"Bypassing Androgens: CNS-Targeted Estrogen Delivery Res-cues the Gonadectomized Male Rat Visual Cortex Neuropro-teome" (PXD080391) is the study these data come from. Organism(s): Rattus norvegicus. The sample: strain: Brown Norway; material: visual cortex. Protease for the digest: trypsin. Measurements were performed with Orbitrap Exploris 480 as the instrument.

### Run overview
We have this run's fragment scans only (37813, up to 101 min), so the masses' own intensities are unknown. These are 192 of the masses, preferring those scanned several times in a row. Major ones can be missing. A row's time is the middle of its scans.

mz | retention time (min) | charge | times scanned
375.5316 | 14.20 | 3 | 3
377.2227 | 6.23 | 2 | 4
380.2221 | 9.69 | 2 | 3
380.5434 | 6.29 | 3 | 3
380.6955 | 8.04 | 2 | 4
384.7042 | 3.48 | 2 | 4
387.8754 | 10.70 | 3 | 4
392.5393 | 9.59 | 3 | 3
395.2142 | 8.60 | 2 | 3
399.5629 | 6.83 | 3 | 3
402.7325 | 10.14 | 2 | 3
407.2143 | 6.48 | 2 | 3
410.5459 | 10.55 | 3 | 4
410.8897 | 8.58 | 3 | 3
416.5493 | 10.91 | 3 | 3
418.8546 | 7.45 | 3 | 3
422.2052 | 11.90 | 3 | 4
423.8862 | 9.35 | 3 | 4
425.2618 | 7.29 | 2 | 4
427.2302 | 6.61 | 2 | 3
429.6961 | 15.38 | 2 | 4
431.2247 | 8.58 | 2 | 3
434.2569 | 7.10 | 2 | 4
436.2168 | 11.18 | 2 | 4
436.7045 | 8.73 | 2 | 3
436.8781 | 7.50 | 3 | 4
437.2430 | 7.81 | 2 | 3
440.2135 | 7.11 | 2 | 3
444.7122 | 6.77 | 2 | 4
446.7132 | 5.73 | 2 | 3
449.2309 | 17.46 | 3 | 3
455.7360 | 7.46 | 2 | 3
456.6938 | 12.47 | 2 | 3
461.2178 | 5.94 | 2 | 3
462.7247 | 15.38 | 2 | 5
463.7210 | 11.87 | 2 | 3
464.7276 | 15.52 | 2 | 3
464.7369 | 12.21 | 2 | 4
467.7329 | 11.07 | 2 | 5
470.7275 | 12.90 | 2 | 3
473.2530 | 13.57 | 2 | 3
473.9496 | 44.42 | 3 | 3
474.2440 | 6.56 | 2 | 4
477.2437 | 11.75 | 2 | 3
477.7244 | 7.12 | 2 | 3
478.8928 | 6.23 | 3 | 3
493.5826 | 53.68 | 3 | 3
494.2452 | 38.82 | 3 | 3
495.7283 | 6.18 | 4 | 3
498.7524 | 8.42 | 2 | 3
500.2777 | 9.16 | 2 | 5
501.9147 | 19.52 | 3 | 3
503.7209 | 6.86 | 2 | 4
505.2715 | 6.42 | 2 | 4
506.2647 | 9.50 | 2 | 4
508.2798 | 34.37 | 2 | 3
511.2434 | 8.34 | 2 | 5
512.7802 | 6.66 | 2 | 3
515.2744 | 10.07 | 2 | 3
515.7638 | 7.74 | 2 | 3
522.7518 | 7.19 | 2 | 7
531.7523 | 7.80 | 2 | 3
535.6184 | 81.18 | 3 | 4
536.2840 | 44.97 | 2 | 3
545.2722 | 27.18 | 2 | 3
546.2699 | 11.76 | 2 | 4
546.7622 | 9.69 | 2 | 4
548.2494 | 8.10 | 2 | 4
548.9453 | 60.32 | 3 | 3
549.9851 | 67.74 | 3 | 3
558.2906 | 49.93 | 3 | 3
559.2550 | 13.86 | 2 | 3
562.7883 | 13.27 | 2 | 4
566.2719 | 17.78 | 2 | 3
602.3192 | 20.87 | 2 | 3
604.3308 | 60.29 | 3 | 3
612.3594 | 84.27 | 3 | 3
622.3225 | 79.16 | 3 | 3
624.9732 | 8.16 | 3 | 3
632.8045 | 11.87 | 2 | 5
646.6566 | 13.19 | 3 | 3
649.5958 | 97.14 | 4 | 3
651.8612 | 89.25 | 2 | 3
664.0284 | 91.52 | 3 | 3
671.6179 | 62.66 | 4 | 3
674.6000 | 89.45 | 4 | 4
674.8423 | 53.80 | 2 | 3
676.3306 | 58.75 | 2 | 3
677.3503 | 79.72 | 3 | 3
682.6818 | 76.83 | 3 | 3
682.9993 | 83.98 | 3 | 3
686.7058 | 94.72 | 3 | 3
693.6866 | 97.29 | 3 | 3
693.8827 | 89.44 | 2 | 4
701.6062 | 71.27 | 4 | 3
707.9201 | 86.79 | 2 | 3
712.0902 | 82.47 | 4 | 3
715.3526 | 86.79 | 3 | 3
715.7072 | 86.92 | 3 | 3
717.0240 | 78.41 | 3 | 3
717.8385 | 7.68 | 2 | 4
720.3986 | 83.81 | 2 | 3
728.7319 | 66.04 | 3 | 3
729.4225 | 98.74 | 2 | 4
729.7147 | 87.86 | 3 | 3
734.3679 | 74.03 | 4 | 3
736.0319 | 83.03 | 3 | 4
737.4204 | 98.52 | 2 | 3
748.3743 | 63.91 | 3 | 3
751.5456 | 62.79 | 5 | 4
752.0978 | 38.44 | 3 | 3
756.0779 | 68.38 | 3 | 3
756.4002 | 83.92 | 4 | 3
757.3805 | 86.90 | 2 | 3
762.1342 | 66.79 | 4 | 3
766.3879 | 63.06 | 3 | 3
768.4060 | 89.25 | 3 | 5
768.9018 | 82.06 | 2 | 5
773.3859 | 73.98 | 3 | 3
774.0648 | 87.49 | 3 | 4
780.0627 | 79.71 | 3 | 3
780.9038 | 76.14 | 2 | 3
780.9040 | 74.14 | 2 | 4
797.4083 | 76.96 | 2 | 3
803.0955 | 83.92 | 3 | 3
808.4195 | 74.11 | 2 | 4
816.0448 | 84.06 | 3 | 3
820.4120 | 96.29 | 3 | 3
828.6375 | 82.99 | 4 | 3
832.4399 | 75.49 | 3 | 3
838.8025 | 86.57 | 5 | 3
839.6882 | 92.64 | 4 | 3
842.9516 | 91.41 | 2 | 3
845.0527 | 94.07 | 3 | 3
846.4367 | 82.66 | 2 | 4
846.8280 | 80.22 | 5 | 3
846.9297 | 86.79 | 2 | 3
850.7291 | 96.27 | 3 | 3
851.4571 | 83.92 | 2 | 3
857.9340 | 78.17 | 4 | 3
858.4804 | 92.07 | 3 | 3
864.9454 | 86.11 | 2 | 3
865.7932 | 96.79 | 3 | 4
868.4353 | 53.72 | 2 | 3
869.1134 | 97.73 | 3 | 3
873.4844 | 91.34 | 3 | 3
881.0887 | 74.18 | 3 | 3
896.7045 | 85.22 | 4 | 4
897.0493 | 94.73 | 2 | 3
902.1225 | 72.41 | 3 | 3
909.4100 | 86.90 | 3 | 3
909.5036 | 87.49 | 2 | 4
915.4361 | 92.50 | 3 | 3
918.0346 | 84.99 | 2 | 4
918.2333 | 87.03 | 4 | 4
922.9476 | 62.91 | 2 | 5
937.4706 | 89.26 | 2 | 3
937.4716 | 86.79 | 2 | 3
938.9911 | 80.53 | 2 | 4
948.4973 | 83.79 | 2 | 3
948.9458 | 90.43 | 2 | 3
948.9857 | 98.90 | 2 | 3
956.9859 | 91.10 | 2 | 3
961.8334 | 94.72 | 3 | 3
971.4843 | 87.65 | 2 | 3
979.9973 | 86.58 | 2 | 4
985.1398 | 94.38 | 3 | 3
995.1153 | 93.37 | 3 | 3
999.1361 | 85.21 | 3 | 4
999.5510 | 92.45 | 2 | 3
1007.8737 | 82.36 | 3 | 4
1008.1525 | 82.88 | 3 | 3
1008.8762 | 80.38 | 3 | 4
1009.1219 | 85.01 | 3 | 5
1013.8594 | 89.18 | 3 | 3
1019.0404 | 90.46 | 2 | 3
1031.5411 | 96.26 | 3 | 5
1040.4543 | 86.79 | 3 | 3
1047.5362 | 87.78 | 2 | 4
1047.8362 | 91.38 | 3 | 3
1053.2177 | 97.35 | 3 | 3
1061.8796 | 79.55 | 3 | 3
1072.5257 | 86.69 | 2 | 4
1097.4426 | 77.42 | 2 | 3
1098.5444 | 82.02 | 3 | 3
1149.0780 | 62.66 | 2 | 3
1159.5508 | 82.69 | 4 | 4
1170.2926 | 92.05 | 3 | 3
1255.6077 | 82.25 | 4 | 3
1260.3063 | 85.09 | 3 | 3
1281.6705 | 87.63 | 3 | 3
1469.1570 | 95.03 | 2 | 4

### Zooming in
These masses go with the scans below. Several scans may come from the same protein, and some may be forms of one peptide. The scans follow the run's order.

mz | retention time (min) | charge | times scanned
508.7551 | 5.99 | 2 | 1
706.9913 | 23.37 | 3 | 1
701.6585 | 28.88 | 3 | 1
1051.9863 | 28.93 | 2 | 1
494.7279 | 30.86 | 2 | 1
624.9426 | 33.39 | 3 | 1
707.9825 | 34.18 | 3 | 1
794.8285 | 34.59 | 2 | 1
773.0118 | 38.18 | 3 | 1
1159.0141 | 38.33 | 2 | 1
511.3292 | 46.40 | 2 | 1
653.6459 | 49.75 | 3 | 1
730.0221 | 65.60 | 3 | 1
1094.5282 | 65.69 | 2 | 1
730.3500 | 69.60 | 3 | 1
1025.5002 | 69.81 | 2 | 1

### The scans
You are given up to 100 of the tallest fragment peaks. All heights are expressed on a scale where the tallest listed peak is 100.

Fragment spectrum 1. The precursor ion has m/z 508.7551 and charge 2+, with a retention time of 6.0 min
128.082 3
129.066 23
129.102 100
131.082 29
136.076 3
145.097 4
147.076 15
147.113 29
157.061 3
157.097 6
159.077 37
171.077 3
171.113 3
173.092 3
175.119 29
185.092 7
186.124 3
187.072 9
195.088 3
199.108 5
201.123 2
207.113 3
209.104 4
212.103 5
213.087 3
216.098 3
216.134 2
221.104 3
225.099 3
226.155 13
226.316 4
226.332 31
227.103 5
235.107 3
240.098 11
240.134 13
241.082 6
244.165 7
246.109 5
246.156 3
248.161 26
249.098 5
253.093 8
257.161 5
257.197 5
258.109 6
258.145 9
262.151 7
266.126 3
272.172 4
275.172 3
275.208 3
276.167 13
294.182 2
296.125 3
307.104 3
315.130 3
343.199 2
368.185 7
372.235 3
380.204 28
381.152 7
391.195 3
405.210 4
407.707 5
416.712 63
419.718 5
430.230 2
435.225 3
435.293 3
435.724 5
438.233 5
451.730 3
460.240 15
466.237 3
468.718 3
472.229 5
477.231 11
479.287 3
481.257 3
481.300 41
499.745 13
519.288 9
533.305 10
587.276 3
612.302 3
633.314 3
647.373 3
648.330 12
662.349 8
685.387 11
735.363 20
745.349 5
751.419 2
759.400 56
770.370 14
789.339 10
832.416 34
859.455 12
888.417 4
Proposed peptide: EQPEKETR [99%]
Protein: Microtubule-associated protein 1A (Map1a, P34926)
Annotated peaks: 175.119 (y1); 240.098 (b2-H2O); 241.082 (b2-NH3); 258.109 (b2); 276.167 (y2); 380.204 (y6++); 405.210 (y3); 435.225 (y7-H2O++); 435.724 (y7-NH3++); 499.745 (parent-H2O++); 533.305 (y4); 612.302 (b5); 662.349 (y5); 759.400 (y6)
Likely co-fragmented peptide: GEPSEKESR, charge 2, m/z 509.74; its peaks: 187.072 (b2); 262.151 (y2); 391.195 (y3); 519.288 (y4); 648.330 (y5); 735.363 (y6); 832.416 (y7)

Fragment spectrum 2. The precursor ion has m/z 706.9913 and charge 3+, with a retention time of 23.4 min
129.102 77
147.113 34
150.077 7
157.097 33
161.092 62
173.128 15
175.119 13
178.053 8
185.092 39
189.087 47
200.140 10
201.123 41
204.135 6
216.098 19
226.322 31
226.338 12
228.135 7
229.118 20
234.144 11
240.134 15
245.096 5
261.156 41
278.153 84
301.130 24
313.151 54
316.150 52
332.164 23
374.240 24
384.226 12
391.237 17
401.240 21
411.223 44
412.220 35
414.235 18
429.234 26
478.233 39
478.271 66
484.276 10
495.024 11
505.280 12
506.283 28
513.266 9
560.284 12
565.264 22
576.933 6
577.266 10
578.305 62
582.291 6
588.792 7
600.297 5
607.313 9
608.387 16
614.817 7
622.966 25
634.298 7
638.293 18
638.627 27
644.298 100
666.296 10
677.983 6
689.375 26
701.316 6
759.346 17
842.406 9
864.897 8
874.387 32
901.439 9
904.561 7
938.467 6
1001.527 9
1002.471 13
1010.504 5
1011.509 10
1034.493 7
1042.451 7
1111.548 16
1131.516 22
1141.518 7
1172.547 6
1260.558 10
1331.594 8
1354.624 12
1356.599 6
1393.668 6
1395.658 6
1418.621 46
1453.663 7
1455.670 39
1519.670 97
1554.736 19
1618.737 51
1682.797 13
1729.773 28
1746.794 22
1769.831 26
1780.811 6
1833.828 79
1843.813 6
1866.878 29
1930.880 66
Proposed peptide: STPSQVTSAEEKDGHSPM[+15.9949]SK [99%]
Protein: Microtubule-associated protein 1A (Map1a, P34926)
Annotated peaks: 129.102 (y1-H2O); 147.113 (y1); 161.092 (a2); 189.087 (b2); 234.144 (y2); 313.151 (internal-PSQ); 412.220 (internal-PSQV); 414.235 (y4-CH4SO); 478.233 (y4); 513.266 (internal-PSQVT); 565.264 (y5); 582.291 (b6-H2O); 600.297 (b6); 634.298 (y12-CH4SO++); 644.298 (y18+++); 666.296 (y12++); 677.983 (y19+++); 701.316 (parent-NH3+++); 759.346 (y7); 864.897 (y16-H2O++); 938.467 (y9-CH4SO); 1002.471 (y9); 1131.516 (y10); 1260.558 (y11); 1331.594 (y12); 1354.624 (y13-CH4SO); 1418.621 (y13); 1455.670 (y14-CH4SO); 1519.670 (y14); 1554.736 (y15-CH4SO); 1618.737 (y15); 1682.797 (y16-CH4SO); 1729.773 (y16-NH3); 1746.794 (y16); 1769.831 (y17-CH4SO); 1833.828 (y17); 1866.878 (y18-CH4SO); 1930.880 (y18)

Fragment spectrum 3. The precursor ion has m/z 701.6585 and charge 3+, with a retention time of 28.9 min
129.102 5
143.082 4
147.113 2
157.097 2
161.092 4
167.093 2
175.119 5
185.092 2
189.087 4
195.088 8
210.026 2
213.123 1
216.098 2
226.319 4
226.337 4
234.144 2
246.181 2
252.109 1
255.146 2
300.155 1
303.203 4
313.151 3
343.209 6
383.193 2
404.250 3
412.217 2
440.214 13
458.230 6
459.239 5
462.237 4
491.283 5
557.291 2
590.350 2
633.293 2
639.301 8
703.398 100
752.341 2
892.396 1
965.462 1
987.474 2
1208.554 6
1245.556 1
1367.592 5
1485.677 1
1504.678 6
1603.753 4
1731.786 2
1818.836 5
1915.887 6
Compared with scan 2, this peptide measures about 16.00 Da lighter. The peaks in common include scan 2's b2, y1 and y2. Moved by the same mass: that scan's y4 to 462.237.
Proposed peptide: STPSQVTSAEEKDGHSPMSK [90%]
Protein: Microtubule-associated protein 1A (Map1a, P34926)
Annotated peaks: 129.102 (y1-H2O); 147.113 (y1); 161.092 (a2); 189.087 (b2); 234.144 (y2); 462.237 (y4); 752.341 (y14++)

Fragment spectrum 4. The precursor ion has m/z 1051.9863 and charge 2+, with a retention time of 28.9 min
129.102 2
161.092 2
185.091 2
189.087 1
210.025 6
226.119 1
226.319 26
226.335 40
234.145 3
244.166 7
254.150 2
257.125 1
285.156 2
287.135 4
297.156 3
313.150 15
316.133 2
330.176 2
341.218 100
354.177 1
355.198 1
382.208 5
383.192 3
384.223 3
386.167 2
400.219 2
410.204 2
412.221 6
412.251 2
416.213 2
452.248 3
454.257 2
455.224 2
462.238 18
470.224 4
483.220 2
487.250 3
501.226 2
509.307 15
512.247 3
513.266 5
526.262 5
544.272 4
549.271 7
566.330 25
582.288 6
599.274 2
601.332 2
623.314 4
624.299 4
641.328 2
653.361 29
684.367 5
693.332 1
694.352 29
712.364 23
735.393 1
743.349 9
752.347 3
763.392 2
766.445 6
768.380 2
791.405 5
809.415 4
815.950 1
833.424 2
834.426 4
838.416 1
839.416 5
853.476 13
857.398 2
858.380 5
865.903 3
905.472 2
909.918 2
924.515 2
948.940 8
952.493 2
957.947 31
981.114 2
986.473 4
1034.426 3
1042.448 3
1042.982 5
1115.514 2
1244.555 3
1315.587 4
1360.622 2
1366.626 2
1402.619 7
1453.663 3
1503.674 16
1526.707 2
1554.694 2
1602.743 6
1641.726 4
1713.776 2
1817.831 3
The same neutral mass as scan 3, at another charge and at about the same time. The peaks in common include that scan's b2, y2, y4 and y14++.
Proposed peptide: STPSQVTSAEEKDGHSPMSK [99%]
Protein: Microtubule-associated protein 1A (Map1a, P34926)
Annotated peaks: 129.102 (y1-H2O); 161.092 (a2); 189.087 (b2); 234.145 (y2); 313.150 (internal-PSQ); 316.133 (internal-SPM); 412.221 (internal-PSQV); 416.213 (internal-SQVT); 462.238 (y4); 483.220 (b5-H2O); 501.226 (b5); 513.266 (internal-PSQVT); 549.271 (y5); 582.288 (b6-H2O); 743.349 (y7); 752.347 (y14++); 857.398 (y16-NH3++); 858.380 (y8); 865.903 (y16++); 948.940 (y18-H2O++); 957.947 (y18++); 986.473 (y9); 1042.982 (parent-H2O++); 1115.514 (y10); 1244.555 (y11); 1315.587 (y12); 1360.622 (b13); 1402.619 (y13); 1503.674 (y14); 1526.707 (a15); 1554.694 (b15); 1602.743 (y15); 1641.726 (b16); 1713.776 (y16-NH3); 1817.831 (y17)

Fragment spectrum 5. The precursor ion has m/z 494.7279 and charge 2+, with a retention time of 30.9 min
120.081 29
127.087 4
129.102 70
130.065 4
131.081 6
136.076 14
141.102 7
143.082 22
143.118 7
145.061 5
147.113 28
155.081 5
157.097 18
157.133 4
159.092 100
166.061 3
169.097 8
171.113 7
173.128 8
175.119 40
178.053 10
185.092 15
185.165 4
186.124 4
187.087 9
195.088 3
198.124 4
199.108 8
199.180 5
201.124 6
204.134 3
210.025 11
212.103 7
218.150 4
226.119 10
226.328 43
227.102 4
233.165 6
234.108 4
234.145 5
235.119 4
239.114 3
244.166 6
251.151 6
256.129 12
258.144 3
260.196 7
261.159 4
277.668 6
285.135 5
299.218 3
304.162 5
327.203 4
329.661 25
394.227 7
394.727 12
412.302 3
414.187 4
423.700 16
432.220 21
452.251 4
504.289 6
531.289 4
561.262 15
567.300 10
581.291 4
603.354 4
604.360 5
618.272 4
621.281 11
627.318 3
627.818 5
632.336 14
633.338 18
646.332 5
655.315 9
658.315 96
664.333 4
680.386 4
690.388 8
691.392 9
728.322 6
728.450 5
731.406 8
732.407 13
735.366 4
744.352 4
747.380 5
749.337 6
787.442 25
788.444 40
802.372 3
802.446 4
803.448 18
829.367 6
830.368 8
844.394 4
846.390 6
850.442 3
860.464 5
Proposed peptide: GSWPEGAER [99%]
Protein: Microtubule-associated protein 1A (Map1a, P34926)
Annotated peaks: 145.061 (b2); 159.092 (imm W); 175.119 (y1); 304.162 (y2); 329.661 (y6++); 414.187 (y7-NH3++); 432.220 (y4); 561.262 (y5); 658.315 (y6); 844.394 (y7)
Likely co-fragmented peptide: AASGTKEDPNLVPSVSNKR, charge 4, m/z 493.26; its peaks: 143.082 (b2); 504.289 (y4); 603.354 (y5); 690.388 (y6); 787.442 (y7)

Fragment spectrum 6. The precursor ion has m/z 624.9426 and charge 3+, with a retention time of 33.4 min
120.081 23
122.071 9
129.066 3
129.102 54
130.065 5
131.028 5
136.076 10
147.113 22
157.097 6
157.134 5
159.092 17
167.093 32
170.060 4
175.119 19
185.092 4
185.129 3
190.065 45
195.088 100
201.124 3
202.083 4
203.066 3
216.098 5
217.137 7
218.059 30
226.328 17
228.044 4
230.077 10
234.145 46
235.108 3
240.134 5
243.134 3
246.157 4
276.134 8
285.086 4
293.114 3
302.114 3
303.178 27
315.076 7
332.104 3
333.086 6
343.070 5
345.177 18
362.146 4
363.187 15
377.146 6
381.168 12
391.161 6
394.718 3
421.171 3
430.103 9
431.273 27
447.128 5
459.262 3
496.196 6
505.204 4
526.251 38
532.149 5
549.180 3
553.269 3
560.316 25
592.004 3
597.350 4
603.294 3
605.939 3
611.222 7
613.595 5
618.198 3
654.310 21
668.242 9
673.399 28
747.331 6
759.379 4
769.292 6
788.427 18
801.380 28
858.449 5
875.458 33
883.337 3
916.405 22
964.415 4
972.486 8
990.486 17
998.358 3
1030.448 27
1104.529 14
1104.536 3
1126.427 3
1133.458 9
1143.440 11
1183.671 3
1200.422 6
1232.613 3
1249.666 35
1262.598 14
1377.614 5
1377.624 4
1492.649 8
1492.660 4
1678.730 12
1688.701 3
Proposed peptide: GHWDDGTNDSDLEKGAR [99%]
Protein: Microtubule-associated protein 1A (Map1a, P34926)
Annotated peaks: 159.092 (imm W); 167.093 (a2); 175.119 (y1); 195.088 (b2); 246.157 (y2); 303.178 (y3); 381.168 (b3); 394.718 (y7++); 431.273 (y4); 496.196 (b4); 560.316 (y5); 603.294 (y11++); 605.939 (y16+++); 611.222 (b5); 668.242 (b6); 673.399 (y6); 769.292 (b7); 788.427 (y7); 875.458 (y8); 883.337 (b8); 990.486 (y9); 998.358 (b9); 1104.529 (y10); 1200.422 (b11); 1262.598 (y12); 1377.624 (y13); 1492.649 (y14); 1678.730 (y15)

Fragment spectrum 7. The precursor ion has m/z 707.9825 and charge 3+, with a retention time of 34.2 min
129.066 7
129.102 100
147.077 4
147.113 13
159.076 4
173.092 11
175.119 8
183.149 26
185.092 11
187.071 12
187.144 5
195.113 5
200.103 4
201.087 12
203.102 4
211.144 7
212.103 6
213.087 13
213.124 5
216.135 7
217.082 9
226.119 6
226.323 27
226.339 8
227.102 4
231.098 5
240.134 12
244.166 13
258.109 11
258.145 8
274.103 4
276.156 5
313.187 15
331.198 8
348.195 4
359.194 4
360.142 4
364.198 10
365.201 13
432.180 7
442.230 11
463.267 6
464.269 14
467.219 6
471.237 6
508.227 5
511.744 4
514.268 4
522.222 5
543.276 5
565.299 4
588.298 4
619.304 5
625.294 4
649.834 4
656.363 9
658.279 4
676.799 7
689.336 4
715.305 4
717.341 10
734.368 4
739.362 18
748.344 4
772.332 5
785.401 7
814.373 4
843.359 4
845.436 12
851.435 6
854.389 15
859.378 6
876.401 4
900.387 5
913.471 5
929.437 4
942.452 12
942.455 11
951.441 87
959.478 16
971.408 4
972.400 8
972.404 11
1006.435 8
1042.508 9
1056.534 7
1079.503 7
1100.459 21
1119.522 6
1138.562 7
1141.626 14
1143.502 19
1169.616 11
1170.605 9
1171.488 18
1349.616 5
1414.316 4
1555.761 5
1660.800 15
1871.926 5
Proposed peptide: AEGEREGEGGAGAPDSSSFSPK [99%]
Protein: Microtubule-associated protein 1A (Map1a, P34926)
Annotated peaks: 129.102 (y1-H2O); 147.113 (y1); 173.092 (a2); 200.103 (internal-AGA); 201.087 (b2); 226.119 (internal-GAP); 244.166 (y2); 258.109 (b3); 313.187 (y3-H2O); 331.198 (y3); 467.219 (y9-H2O++); 511.744 (y10++); 522.222 (b11++); 565.299 (y5); 739.362 (y7); 854.389 (y8); 951.441 (y9); 972.400 (b10); 1079.503 (y11); 1100.459 (b12); 1143.502 (a13); 1171.488 (b13)

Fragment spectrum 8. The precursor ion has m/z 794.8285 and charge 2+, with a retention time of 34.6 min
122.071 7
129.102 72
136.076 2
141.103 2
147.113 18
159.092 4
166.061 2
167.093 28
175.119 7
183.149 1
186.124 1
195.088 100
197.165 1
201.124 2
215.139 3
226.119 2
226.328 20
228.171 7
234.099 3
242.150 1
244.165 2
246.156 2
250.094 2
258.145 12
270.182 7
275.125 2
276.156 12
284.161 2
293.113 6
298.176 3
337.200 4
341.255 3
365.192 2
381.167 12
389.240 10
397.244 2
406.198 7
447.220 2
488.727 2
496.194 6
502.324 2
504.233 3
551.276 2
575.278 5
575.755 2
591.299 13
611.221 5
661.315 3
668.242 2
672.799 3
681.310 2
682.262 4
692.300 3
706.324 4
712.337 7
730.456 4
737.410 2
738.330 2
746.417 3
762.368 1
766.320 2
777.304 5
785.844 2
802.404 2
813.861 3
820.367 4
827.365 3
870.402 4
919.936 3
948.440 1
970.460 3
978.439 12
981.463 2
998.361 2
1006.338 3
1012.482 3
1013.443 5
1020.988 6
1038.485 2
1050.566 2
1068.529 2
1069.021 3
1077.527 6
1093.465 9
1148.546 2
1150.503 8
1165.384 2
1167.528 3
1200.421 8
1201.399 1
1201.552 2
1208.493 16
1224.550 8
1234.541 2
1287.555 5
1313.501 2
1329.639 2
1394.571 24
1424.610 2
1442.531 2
Relative to scan 6, the neutral mass is about 284.16 Da lighter. The peaks in common include that scan's b2, b3, b4, b5, b6, b9 and b11. Shifted by that mass: that scan's y4 to 147.113 (y1 here), y5 to 276.156 (y2 here), y6 to 389.240 (y3 here), y8 to 591.299 (y5 here), y9 to 706.324 (y6 here).
Proposed peptide: GHWDDGTNDSDLEK [99%]
Protein: Microtubule-associated protein 1A (Map1a, P34926)
Annotated peaks: 129.102 (y1-H2O); 147.113 (y1); 159.092 (imm W); 167.093 (a2); 195.088 (b2); 258.145 (y2-H2O); 276.156 (y2); 381.167 (b3); 389.240 (y3); 496.194 (b4); 591.299 (y5); 611.221 (b5); 668.242 (b6); 706.324 (y6); 766.320 (y13++); 820.367 (y7); 978.439 (y9); 998.361 (b9); 1093.465 (y10); 1200.421 (b11); 1208.493 (y11); 1313.501 (b12); 1394.571 (y12)

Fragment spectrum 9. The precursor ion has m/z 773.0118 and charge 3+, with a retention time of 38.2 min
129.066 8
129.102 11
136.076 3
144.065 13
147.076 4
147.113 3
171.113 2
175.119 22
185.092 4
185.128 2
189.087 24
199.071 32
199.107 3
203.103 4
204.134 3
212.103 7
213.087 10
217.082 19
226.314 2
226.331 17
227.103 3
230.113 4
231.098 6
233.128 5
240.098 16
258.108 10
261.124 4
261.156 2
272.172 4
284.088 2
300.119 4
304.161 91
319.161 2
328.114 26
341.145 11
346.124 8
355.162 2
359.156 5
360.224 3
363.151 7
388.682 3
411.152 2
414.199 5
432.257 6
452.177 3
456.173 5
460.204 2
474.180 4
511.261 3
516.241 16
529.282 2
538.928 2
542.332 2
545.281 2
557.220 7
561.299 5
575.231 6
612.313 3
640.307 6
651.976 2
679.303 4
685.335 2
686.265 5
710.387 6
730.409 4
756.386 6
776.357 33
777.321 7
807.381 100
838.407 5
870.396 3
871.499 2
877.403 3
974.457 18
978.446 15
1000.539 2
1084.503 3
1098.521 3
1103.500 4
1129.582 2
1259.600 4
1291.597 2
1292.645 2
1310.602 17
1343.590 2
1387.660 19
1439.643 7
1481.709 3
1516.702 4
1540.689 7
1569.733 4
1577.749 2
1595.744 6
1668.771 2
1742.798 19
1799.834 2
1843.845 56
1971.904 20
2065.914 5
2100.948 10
Proposed peptide: DTEQTEPEQREPTPYPDER [99%]
Protein: Microtubule-associated protein 1A (Map1a, P34926)
Annotated peaks: 136.076 (imm Y); 171.113 (internal-PT-CO); 175.119 (y1); 185.092 (internal-PD-CO); 189.087 (a2); 199.071 (b2-H2O); 199.107 (internal-PT); 203.103 (internal-TE-CO); 212.103 (internal-QT-H2O); 213.087 (internal-PD); 217.082 (b2); 227.103 (internal-EP); 230.113 (internal-QT); 231.098 (internal-TE); 233.128 (internal-PY-CO); 240.098 (internal-EQ-H2O); 258.108 (internal-EQ); 261.124 (internal-PY); 304.161 (y2); 328.114 (b3-H2O); 341.145 (internal-TEQ-H2O); 346.124 (b3); 355.162 (internal-PEQ); 359.156 (internal-TEQ); 388.682 (y6++); 456.173 (b4-H2O); 460.204 (internal-TEQT); 474.180 (b4); 511.261 (internal-PEQR); 516.241 (y4); 557.220 (b5-H2O); 575.231 (b5); 640.307 (internal-PEQRE); 679.303 (y5); 685.335 (y11-H2O++); 686.265 (b6-H2O); 776.357 (y6); 807.381 (y13++); 877.403 (y7); 974.457 (y8); 1103.500 (y9); 1259.600 (y10); 1387.660 (y11); 1516.702 (y12); 1595.744 (y13-H2O); 1742.798 (y14); 1843.845 (y15); 1971.904 (y16); 2100.948 (y17)

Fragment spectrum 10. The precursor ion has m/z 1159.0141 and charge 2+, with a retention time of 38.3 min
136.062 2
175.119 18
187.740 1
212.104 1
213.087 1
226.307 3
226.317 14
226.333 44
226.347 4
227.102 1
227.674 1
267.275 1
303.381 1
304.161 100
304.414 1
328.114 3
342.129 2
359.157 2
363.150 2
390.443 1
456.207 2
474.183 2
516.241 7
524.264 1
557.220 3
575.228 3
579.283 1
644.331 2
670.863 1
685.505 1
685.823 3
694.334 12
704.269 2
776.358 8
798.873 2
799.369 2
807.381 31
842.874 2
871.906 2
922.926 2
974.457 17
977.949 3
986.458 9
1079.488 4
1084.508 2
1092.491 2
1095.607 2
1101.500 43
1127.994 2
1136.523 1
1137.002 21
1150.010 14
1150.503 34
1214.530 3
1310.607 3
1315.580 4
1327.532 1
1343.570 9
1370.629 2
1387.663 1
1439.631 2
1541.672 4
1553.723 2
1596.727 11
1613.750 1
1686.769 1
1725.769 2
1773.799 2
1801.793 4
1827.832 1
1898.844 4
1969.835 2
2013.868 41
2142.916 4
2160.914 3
The same neutral mass as scan 9, in a different charge state and at about the same time. Recurring here: scan 9's b5, y1, y2, y4, y6, y8, y11 and y13++.
Proposed peptide: DTEQTEPEQREPTPYPDER [99%]
Protein: Microtubule-associated protein 1A (Map1a, P34926)
Annotated peaks: 175.119 (y1); 213.087 (internal-PD); 227.102 (internal-EP); 304.161 (y2); 328.114 (b3-H2O); 342.129 (internal-PDE); 359.157 (internal-TEQ); 456.207 (internal-QTEP); 474.183 (b4); 516.241 (y4); 557.220 (b5-H2O); 575.228 (b5); 685.823 (y11-NH3++); 694.334 (y11++); 704.269 (b6); 776.358 (y6); 798.873 (y13-NH3++); 799.369 (y13-NH3++ 13C); 807.381 (y13++); 871.906 (y14++); 974.457 (y8); 977.949 (y16-NH3++); 986.458 (y16++); 1092.491 (y18-H2O++); 1101.500 (y18++); 1150.010 (parent-H2O++); 1150.503 (parent-NH3++); 1214.530 (b10); 1315.580 (a11); 1343.570 (b11); 1370.629 (y11-NH3); 1387.663 (y11); 1541.672 (b13); 1596.727 (y13-NH3); 1613.750 (y13); 1725.769 (y14-NH3); 1773.799 (a15); 1801.793 (b15); 1898.844 (b16); 2013.868 (b17); 2142.916 (b18)

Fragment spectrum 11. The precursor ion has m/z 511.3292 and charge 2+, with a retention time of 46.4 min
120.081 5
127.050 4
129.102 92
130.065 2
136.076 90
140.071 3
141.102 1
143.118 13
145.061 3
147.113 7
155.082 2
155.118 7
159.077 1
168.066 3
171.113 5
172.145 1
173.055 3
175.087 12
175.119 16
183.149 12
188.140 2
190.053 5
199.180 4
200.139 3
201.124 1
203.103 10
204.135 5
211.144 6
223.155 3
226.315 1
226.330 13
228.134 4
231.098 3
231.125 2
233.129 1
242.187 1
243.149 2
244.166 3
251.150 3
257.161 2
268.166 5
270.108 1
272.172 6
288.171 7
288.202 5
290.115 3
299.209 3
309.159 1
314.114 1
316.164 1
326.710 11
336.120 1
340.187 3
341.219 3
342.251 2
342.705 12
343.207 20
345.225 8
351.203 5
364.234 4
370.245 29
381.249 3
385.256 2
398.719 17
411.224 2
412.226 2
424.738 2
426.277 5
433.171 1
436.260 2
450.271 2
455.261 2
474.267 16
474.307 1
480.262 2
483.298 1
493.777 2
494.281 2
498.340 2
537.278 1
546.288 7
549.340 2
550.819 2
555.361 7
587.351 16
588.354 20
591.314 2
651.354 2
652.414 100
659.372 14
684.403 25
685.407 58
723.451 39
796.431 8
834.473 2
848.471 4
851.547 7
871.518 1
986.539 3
Proposed peptide: KLGQPLLPR [85%]
Protein: PHD finger protein 3 (Phf3, D3ZKI5)
Annotated peaks: 175.119 (y1); 242.187 (b2); 272.172 (y2); 299.209 (b3); 385.256 (y3); 498.340 (y4); 723.451 (y6)
Likely co-fragmented peptide: LLHIEELR, charge 2, m/z 511.80; its peaks: 288.202 (y2); 364.234 (b3); 546.288 (y4); 659.372 (y5); 796.431 (y6)

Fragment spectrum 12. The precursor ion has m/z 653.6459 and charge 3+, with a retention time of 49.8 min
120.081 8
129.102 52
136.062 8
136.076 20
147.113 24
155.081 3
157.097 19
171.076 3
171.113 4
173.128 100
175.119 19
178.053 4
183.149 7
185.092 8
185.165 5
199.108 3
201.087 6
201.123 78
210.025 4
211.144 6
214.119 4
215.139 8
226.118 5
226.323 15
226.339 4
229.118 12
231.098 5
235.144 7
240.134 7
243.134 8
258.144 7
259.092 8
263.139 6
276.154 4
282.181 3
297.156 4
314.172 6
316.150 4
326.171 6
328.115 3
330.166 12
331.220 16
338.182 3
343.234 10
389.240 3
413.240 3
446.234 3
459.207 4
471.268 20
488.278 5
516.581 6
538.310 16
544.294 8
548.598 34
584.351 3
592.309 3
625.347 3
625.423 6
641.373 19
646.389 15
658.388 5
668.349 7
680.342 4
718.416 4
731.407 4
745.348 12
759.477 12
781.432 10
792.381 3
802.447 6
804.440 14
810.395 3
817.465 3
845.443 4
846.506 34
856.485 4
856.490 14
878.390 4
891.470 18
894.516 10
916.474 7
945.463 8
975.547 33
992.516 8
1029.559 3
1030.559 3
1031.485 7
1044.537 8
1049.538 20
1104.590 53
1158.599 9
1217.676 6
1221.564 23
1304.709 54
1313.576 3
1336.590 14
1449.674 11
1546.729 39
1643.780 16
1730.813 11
Proposed peptide: DLSPPLN[+0.9840]GSTVSC[+57.0215]SPDRR [65%]
Protein: Microtubule-associated protein 1A (Map1a, P34926), if the peptide is right
Annotated peaks: 175.119 (y1); 201.123 (a2); 229.118 (b2); 316.150 (b3); 326.171 (internal-PLN[+0.9840]); 331.220 (y2); 548.598 (y15+++); 1221.564 (y11); 1336.590 (y12); 1449.674 (y13); 1546.729 (y14); 1643.780 (y15); 1730.813 (y16)

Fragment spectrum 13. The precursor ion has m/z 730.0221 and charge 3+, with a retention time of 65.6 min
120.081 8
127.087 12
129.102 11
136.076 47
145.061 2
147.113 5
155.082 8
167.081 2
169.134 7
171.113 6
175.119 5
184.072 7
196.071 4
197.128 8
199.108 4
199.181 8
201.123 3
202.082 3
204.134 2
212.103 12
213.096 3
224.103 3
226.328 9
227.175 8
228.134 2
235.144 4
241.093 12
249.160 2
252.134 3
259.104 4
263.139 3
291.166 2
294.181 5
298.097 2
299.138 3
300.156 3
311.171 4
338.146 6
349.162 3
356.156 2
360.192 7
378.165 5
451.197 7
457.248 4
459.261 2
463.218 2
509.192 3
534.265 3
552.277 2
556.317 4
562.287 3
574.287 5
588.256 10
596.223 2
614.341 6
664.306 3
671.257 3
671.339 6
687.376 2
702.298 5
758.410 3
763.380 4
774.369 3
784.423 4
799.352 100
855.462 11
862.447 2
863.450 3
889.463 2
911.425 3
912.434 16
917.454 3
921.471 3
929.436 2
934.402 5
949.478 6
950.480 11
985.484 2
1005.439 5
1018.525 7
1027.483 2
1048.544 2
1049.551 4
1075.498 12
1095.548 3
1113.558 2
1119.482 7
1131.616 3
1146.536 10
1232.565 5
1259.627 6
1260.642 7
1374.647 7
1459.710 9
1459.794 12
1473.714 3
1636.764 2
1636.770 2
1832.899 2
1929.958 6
Proposed peptide: GGSGPPVYVDLAYIPNHC[+57.0215]SGK [99%]
Protein: Microtubule-associated protein 1A (Map1a, P34926)
Annotated peaks: 127.087 (internal-GP-CO); 129.102 (y1-H2O); 136.076 (imm Y); 145.061 (internal-GS); 147.113 (y1); 155.082 (internal-GP); 169.134 (internal-PV-CO); 184.072 (b3-H2O); 197.128 (internal-PV); 202.082 (b3); 204.134 (y2); 212.103 (internal-PN); 235.144 (internal-VY-CO); 241.093 (b4-H2O); 252.134 (internal-GPP); 259.104 (b4); 263.139 (internal-VY); 291.166 (y3); 294.181 (internal-PPV); 298.097 (internal-HC[+57.0215]); 300.156 (internal-DLA); 338.146 (b5-H2O); 349.162 (internal-PNH); 356.156 (b5); 360.192 (internal-PVY); 378.165 (internal-YVD); 451.197 (y4); 459.261 (internal-PVYV); 463.218 (internal-DLAY); 509.192 (internal-PNHC[+57.0215]); 534.265 (b7-H2O); 552.277 (b7); 556.317 (internal-PPVYV); 574.287 (internal-PVYVD); 588.256 (y5); 596.223 (internal-PNHC[+57.0215]S); 671.339 (internal-PPVYVD); 687.376 (internal-PVYVDL); 702.298 (y6); 799.352 (y7); 911.425 (b10-H2O); 912.434 (y8); 929.436 (b10); 985.484 (y18-NH3++); 1075.498 (y9); 1095.548 (b12-H2O); 1113.558 (b12); 1146.536 (y10); 1259.627 (y11); 1374.647 (y12); 1473.714 (y13); 1636.770 (y14); 1832.899 (y16); 1929.958 (y17)

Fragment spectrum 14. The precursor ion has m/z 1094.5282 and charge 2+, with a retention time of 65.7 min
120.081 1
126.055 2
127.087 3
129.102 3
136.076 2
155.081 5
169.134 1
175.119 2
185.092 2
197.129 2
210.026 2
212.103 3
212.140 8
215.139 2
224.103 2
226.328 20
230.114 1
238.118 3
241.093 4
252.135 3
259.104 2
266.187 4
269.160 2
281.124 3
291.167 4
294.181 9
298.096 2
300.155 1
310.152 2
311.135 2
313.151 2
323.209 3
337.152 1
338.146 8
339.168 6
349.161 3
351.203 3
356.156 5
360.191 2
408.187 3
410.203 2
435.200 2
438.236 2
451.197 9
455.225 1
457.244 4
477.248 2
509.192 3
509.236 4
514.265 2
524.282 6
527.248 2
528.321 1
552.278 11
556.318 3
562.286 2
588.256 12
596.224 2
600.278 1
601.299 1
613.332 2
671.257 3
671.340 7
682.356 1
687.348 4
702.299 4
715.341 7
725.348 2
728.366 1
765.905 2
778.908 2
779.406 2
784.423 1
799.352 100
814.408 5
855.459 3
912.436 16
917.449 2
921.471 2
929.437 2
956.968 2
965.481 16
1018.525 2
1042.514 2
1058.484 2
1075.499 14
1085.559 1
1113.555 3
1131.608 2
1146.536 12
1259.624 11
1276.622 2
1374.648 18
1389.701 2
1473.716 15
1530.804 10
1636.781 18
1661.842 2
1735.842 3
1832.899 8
The same neutral mass as scan 13, in a different charge state and at about the same time. The peaks in common include scan 13's y8, y9, y10, y11, y12, y13, y14 and y16.
Proposed peptide: GGSGPPVYVDLAYIPNHC[+57.0215]SGK [99%]
Protein: Microtubule-associated protein 1A (Map1a, P34926)
Annotated peaks: 127.087 (internal-GP-CO); 129.102 (y1-H2O); 136.076 (imm Y); 155.081 (internal-GP); 169.134 (internal-PV-CO); 197.129 (internal-PV); 212.103 (internal-PN); 241.093 (b4-H2O); 252.135 (internal-GPP); 259.104 (b4); 291.167 (y3); 294.181 (internal-PPV); 298.096 (internal-HC[+57.0215]); 300.155 (internal-DLA); 338.146 (b5-H2O); 339.168 (internal-SGPP); 349.161 (internal-PNH); 351.203 (internal-GPPV); 356.156 (b5); 360.191 (internal-PVY); 435.200 (b6-H2O); 451.197 (y4); 457.244 (internal-PPVY); 509.192 (internal-PNHC[+57.0215]); 524.282 (a7); 552.278 (b7); 588.256 (y5); 596.224 (internal-PNHC[+57.0215]S); 671.340 (internal-PPVYVD); 687.348 (a8); 702.299 (y6); 715.341 (b8); 799.352 (y7); 814.408 (b9); 912.436 (y8); 929.437 (b10); 956.968 (y17-NH3++); 965.481 (y17++); 1042.514 (b11); 1075.499 (y9); 1085.559 (a12); 1113.555 (b12); 1146.536 (y10); 1259.624 (y11); 1276.622 (b13); 1374.648 (y12); 1389.701 (b14); 1473.716 (y13); 1636.781 (y14); 1735.842 (y15); 1832.899 (y16)

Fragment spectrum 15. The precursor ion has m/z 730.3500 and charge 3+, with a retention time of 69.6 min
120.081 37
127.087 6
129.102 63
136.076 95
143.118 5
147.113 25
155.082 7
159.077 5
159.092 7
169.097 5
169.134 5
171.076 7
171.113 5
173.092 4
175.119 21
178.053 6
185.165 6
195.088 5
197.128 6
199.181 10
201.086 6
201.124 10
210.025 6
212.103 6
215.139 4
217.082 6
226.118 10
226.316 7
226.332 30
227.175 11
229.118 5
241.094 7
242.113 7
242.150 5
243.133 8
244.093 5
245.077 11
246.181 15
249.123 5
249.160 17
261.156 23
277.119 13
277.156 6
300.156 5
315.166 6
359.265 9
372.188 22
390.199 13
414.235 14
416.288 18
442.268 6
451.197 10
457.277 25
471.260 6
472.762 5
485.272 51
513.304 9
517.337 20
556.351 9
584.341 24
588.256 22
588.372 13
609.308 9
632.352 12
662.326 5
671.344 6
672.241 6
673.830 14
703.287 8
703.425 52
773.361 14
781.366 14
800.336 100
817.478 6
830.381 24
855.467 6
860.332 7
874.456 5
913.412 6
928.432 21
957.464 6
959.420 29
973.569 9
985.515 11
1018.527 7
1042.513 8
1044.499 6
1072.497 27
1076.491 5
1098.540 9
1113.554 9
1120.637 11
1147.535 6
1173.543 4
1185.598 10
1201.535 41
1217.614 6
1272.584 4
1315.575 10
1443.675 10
Against scan 13, this peptide measures about 0.98 Da heavier. Shared peaks include that scan's b12, y1, y4 and y5. Moved by the same mass: that scan's y6 to 703.287, y7 to 800.336, y8 to 913.412, y9 to 1076.491, y10 to 1147.535.
Proposed peptide: GGSGPPVYVDLAYIPN[+0.9840]HC[+57.0215]SGK [90%]
Protein: Microtubule-associated protein 1A (Map1a, P34926)
Annotated peaks: 129.102 (y1-H2O); 136.076 (imm Y); 147.113 (y1); 241.094 (b4-H2O); 242.113 (internal-SGP); 300.156 (internal-DLA); 451.197 (y4); 588.256 (y5); 671.344 (internal-PPVYVD); 703.287 (y6); 800.336 (y7); 913.412 (y8); 957.464 (y17-NH3++); 1042.513 (b11); 1076.491 (y9); 1113.554 (b12); 1147.535 (y10)

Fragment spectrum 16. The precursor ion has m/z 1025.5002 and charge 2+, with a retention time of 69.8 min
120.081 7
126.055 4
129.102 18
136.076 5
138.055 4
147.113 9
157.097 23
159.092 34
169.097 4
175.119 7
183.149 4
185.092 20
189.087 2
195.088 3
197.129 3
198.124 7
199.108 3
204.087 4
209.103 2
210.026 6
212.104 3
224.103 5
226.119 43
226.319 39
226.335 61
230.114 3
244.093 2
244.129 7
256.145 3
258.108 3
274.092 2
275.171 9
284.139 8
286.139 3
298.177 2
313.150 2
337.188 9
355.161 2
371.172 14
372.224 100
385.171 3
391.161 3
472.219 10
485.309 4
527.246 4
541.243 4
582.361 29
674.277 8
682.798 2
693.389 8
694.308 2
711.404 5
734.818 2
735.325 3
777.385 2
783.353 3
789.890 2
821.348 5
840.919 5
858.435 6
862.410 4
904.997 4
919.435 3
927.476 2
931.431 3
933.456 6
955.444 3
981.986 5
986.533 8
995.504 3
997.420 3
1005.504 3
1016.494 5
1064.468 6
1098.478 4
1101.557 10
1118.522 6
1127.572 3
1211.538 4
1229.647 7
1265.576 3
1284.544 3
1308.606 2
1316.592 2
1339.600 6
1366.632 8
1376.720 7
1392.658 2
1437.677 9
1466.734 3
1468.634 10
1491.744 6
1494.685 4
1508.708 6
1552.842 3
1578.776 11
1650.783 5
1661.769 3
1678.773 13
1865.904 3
Proposed peptide: SPWTSDFKDFQEPLPQK [99%]
Protein: Microtubule-associated protein 1A (Map1a, P34926)
Annotated peaks: 120.081 (imm F); 129.102 (y1-H2O); 147.113 (y1); 157.097 (a2); 159.092 (imm W); 185.092 (b2); 189.087 (internal-TS); 198.124 (internal-PQ-CO); 226.119 (internal-PQ); 230.114 (internal-QE-CO); 244.129 (internal-KD); 256.145 (internal-PW-CO); 258.108 (internal-QE); 275.171 (y2); 284.139 (internal-PW); 355.161 (internal-QEP); 371.172 (b3); 372.224 (y3); 391.161 (internal-DFQ); 472.219 (b4); 485.309 (y4); 541.243 (b5-H2O); 582.361 (y5); 674.277 (b6); 693.389 (y6-H2O); 711.404 (y6); 734.818 (b12++); 735.325 (b12++ 13C); 783.353 (b13++); 789.890 (y13++); 821.348 (b7); 931.431 (b8-H2O); 933.456 (y15++); 981.986 (y16++); 986.533 (y8); 1016.494 (parent-H2O++); 1064.468 (b9); 1101.557 (y9); 1211.538 (b10); 1229.647 (y10); 1339.600 (b11); 1376.720 (y11); 1468.634 (b12); 1491.744 (y12); 1578.776 (y13); 1650.783 (a14); 1678.773 (b14); 1865.904 (y15)

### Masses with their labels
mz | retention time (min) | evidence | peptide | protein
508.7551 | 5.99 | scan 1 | EQPEKETR | Map1a
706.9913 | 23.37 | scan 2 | STPSQVTSAEEKDGHSPM[+15.9949]SK | Map1a
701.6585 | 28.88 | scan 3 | STPSQVTSAEEKDGHSPMSK | Map1a
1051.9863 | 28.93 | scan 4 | STPSQVTSAEEKDGHSPMSK | Map1a
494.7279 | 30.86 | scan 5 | GSWPEGAER | Map1a
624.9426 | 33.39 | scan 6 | GHWDDGTNDSDLEKGAR | Map1a
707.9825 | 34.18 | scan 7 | AEGEREGEGGAGAPDSSSFSPK | Map1a
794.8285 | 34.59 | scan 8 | GHWDDGTNDSDLEK | Map1a
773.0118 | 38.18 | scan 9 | DTEQTEPEQREPTPYPDER | Map1a
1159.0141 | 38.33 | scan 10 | DTEQTEPEQREPTPYPDER | Map1a
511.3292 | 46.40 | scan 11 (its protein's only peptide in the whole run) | KLGQPLLPR | Phf3 (rests on one peptide)
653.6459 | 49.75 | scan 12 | DLSPPLN[+0.9840]GSTVSC[+57.0215]SPDRR (uncertain) | Map1a, if the peptide is right
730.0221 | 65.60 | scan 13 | GGSGPPVYVDLAYIPNHC[+57.0215]SGK | Map1a
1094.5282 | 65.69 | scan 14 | GGSGPPVYVDLAYIPNHC[+57.0215]SGK | Map1a
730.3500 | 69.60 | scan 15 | GGSGPPVYVDLAYIPN[+0.9840]HC[+57.0215]SGK | Map1a
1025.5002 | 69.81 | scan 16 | SPWTSDFKDFQEPLPQK | Map1a

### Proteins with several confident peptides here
- Scans 1, 2, 3, 4, 5, 6, 7, 8, 9, 10, 13, 14, 15 and 16: 9 peptides of Microtubule-associated protein 1A (Map1a, P34926). These scans cover residues 1715-1731, 1878-1899, 1911-1929, 2068-2092, 2366-2374, 2620-2639 and 2656-2676 of its 2774 residues. Scan 12 may belong here too.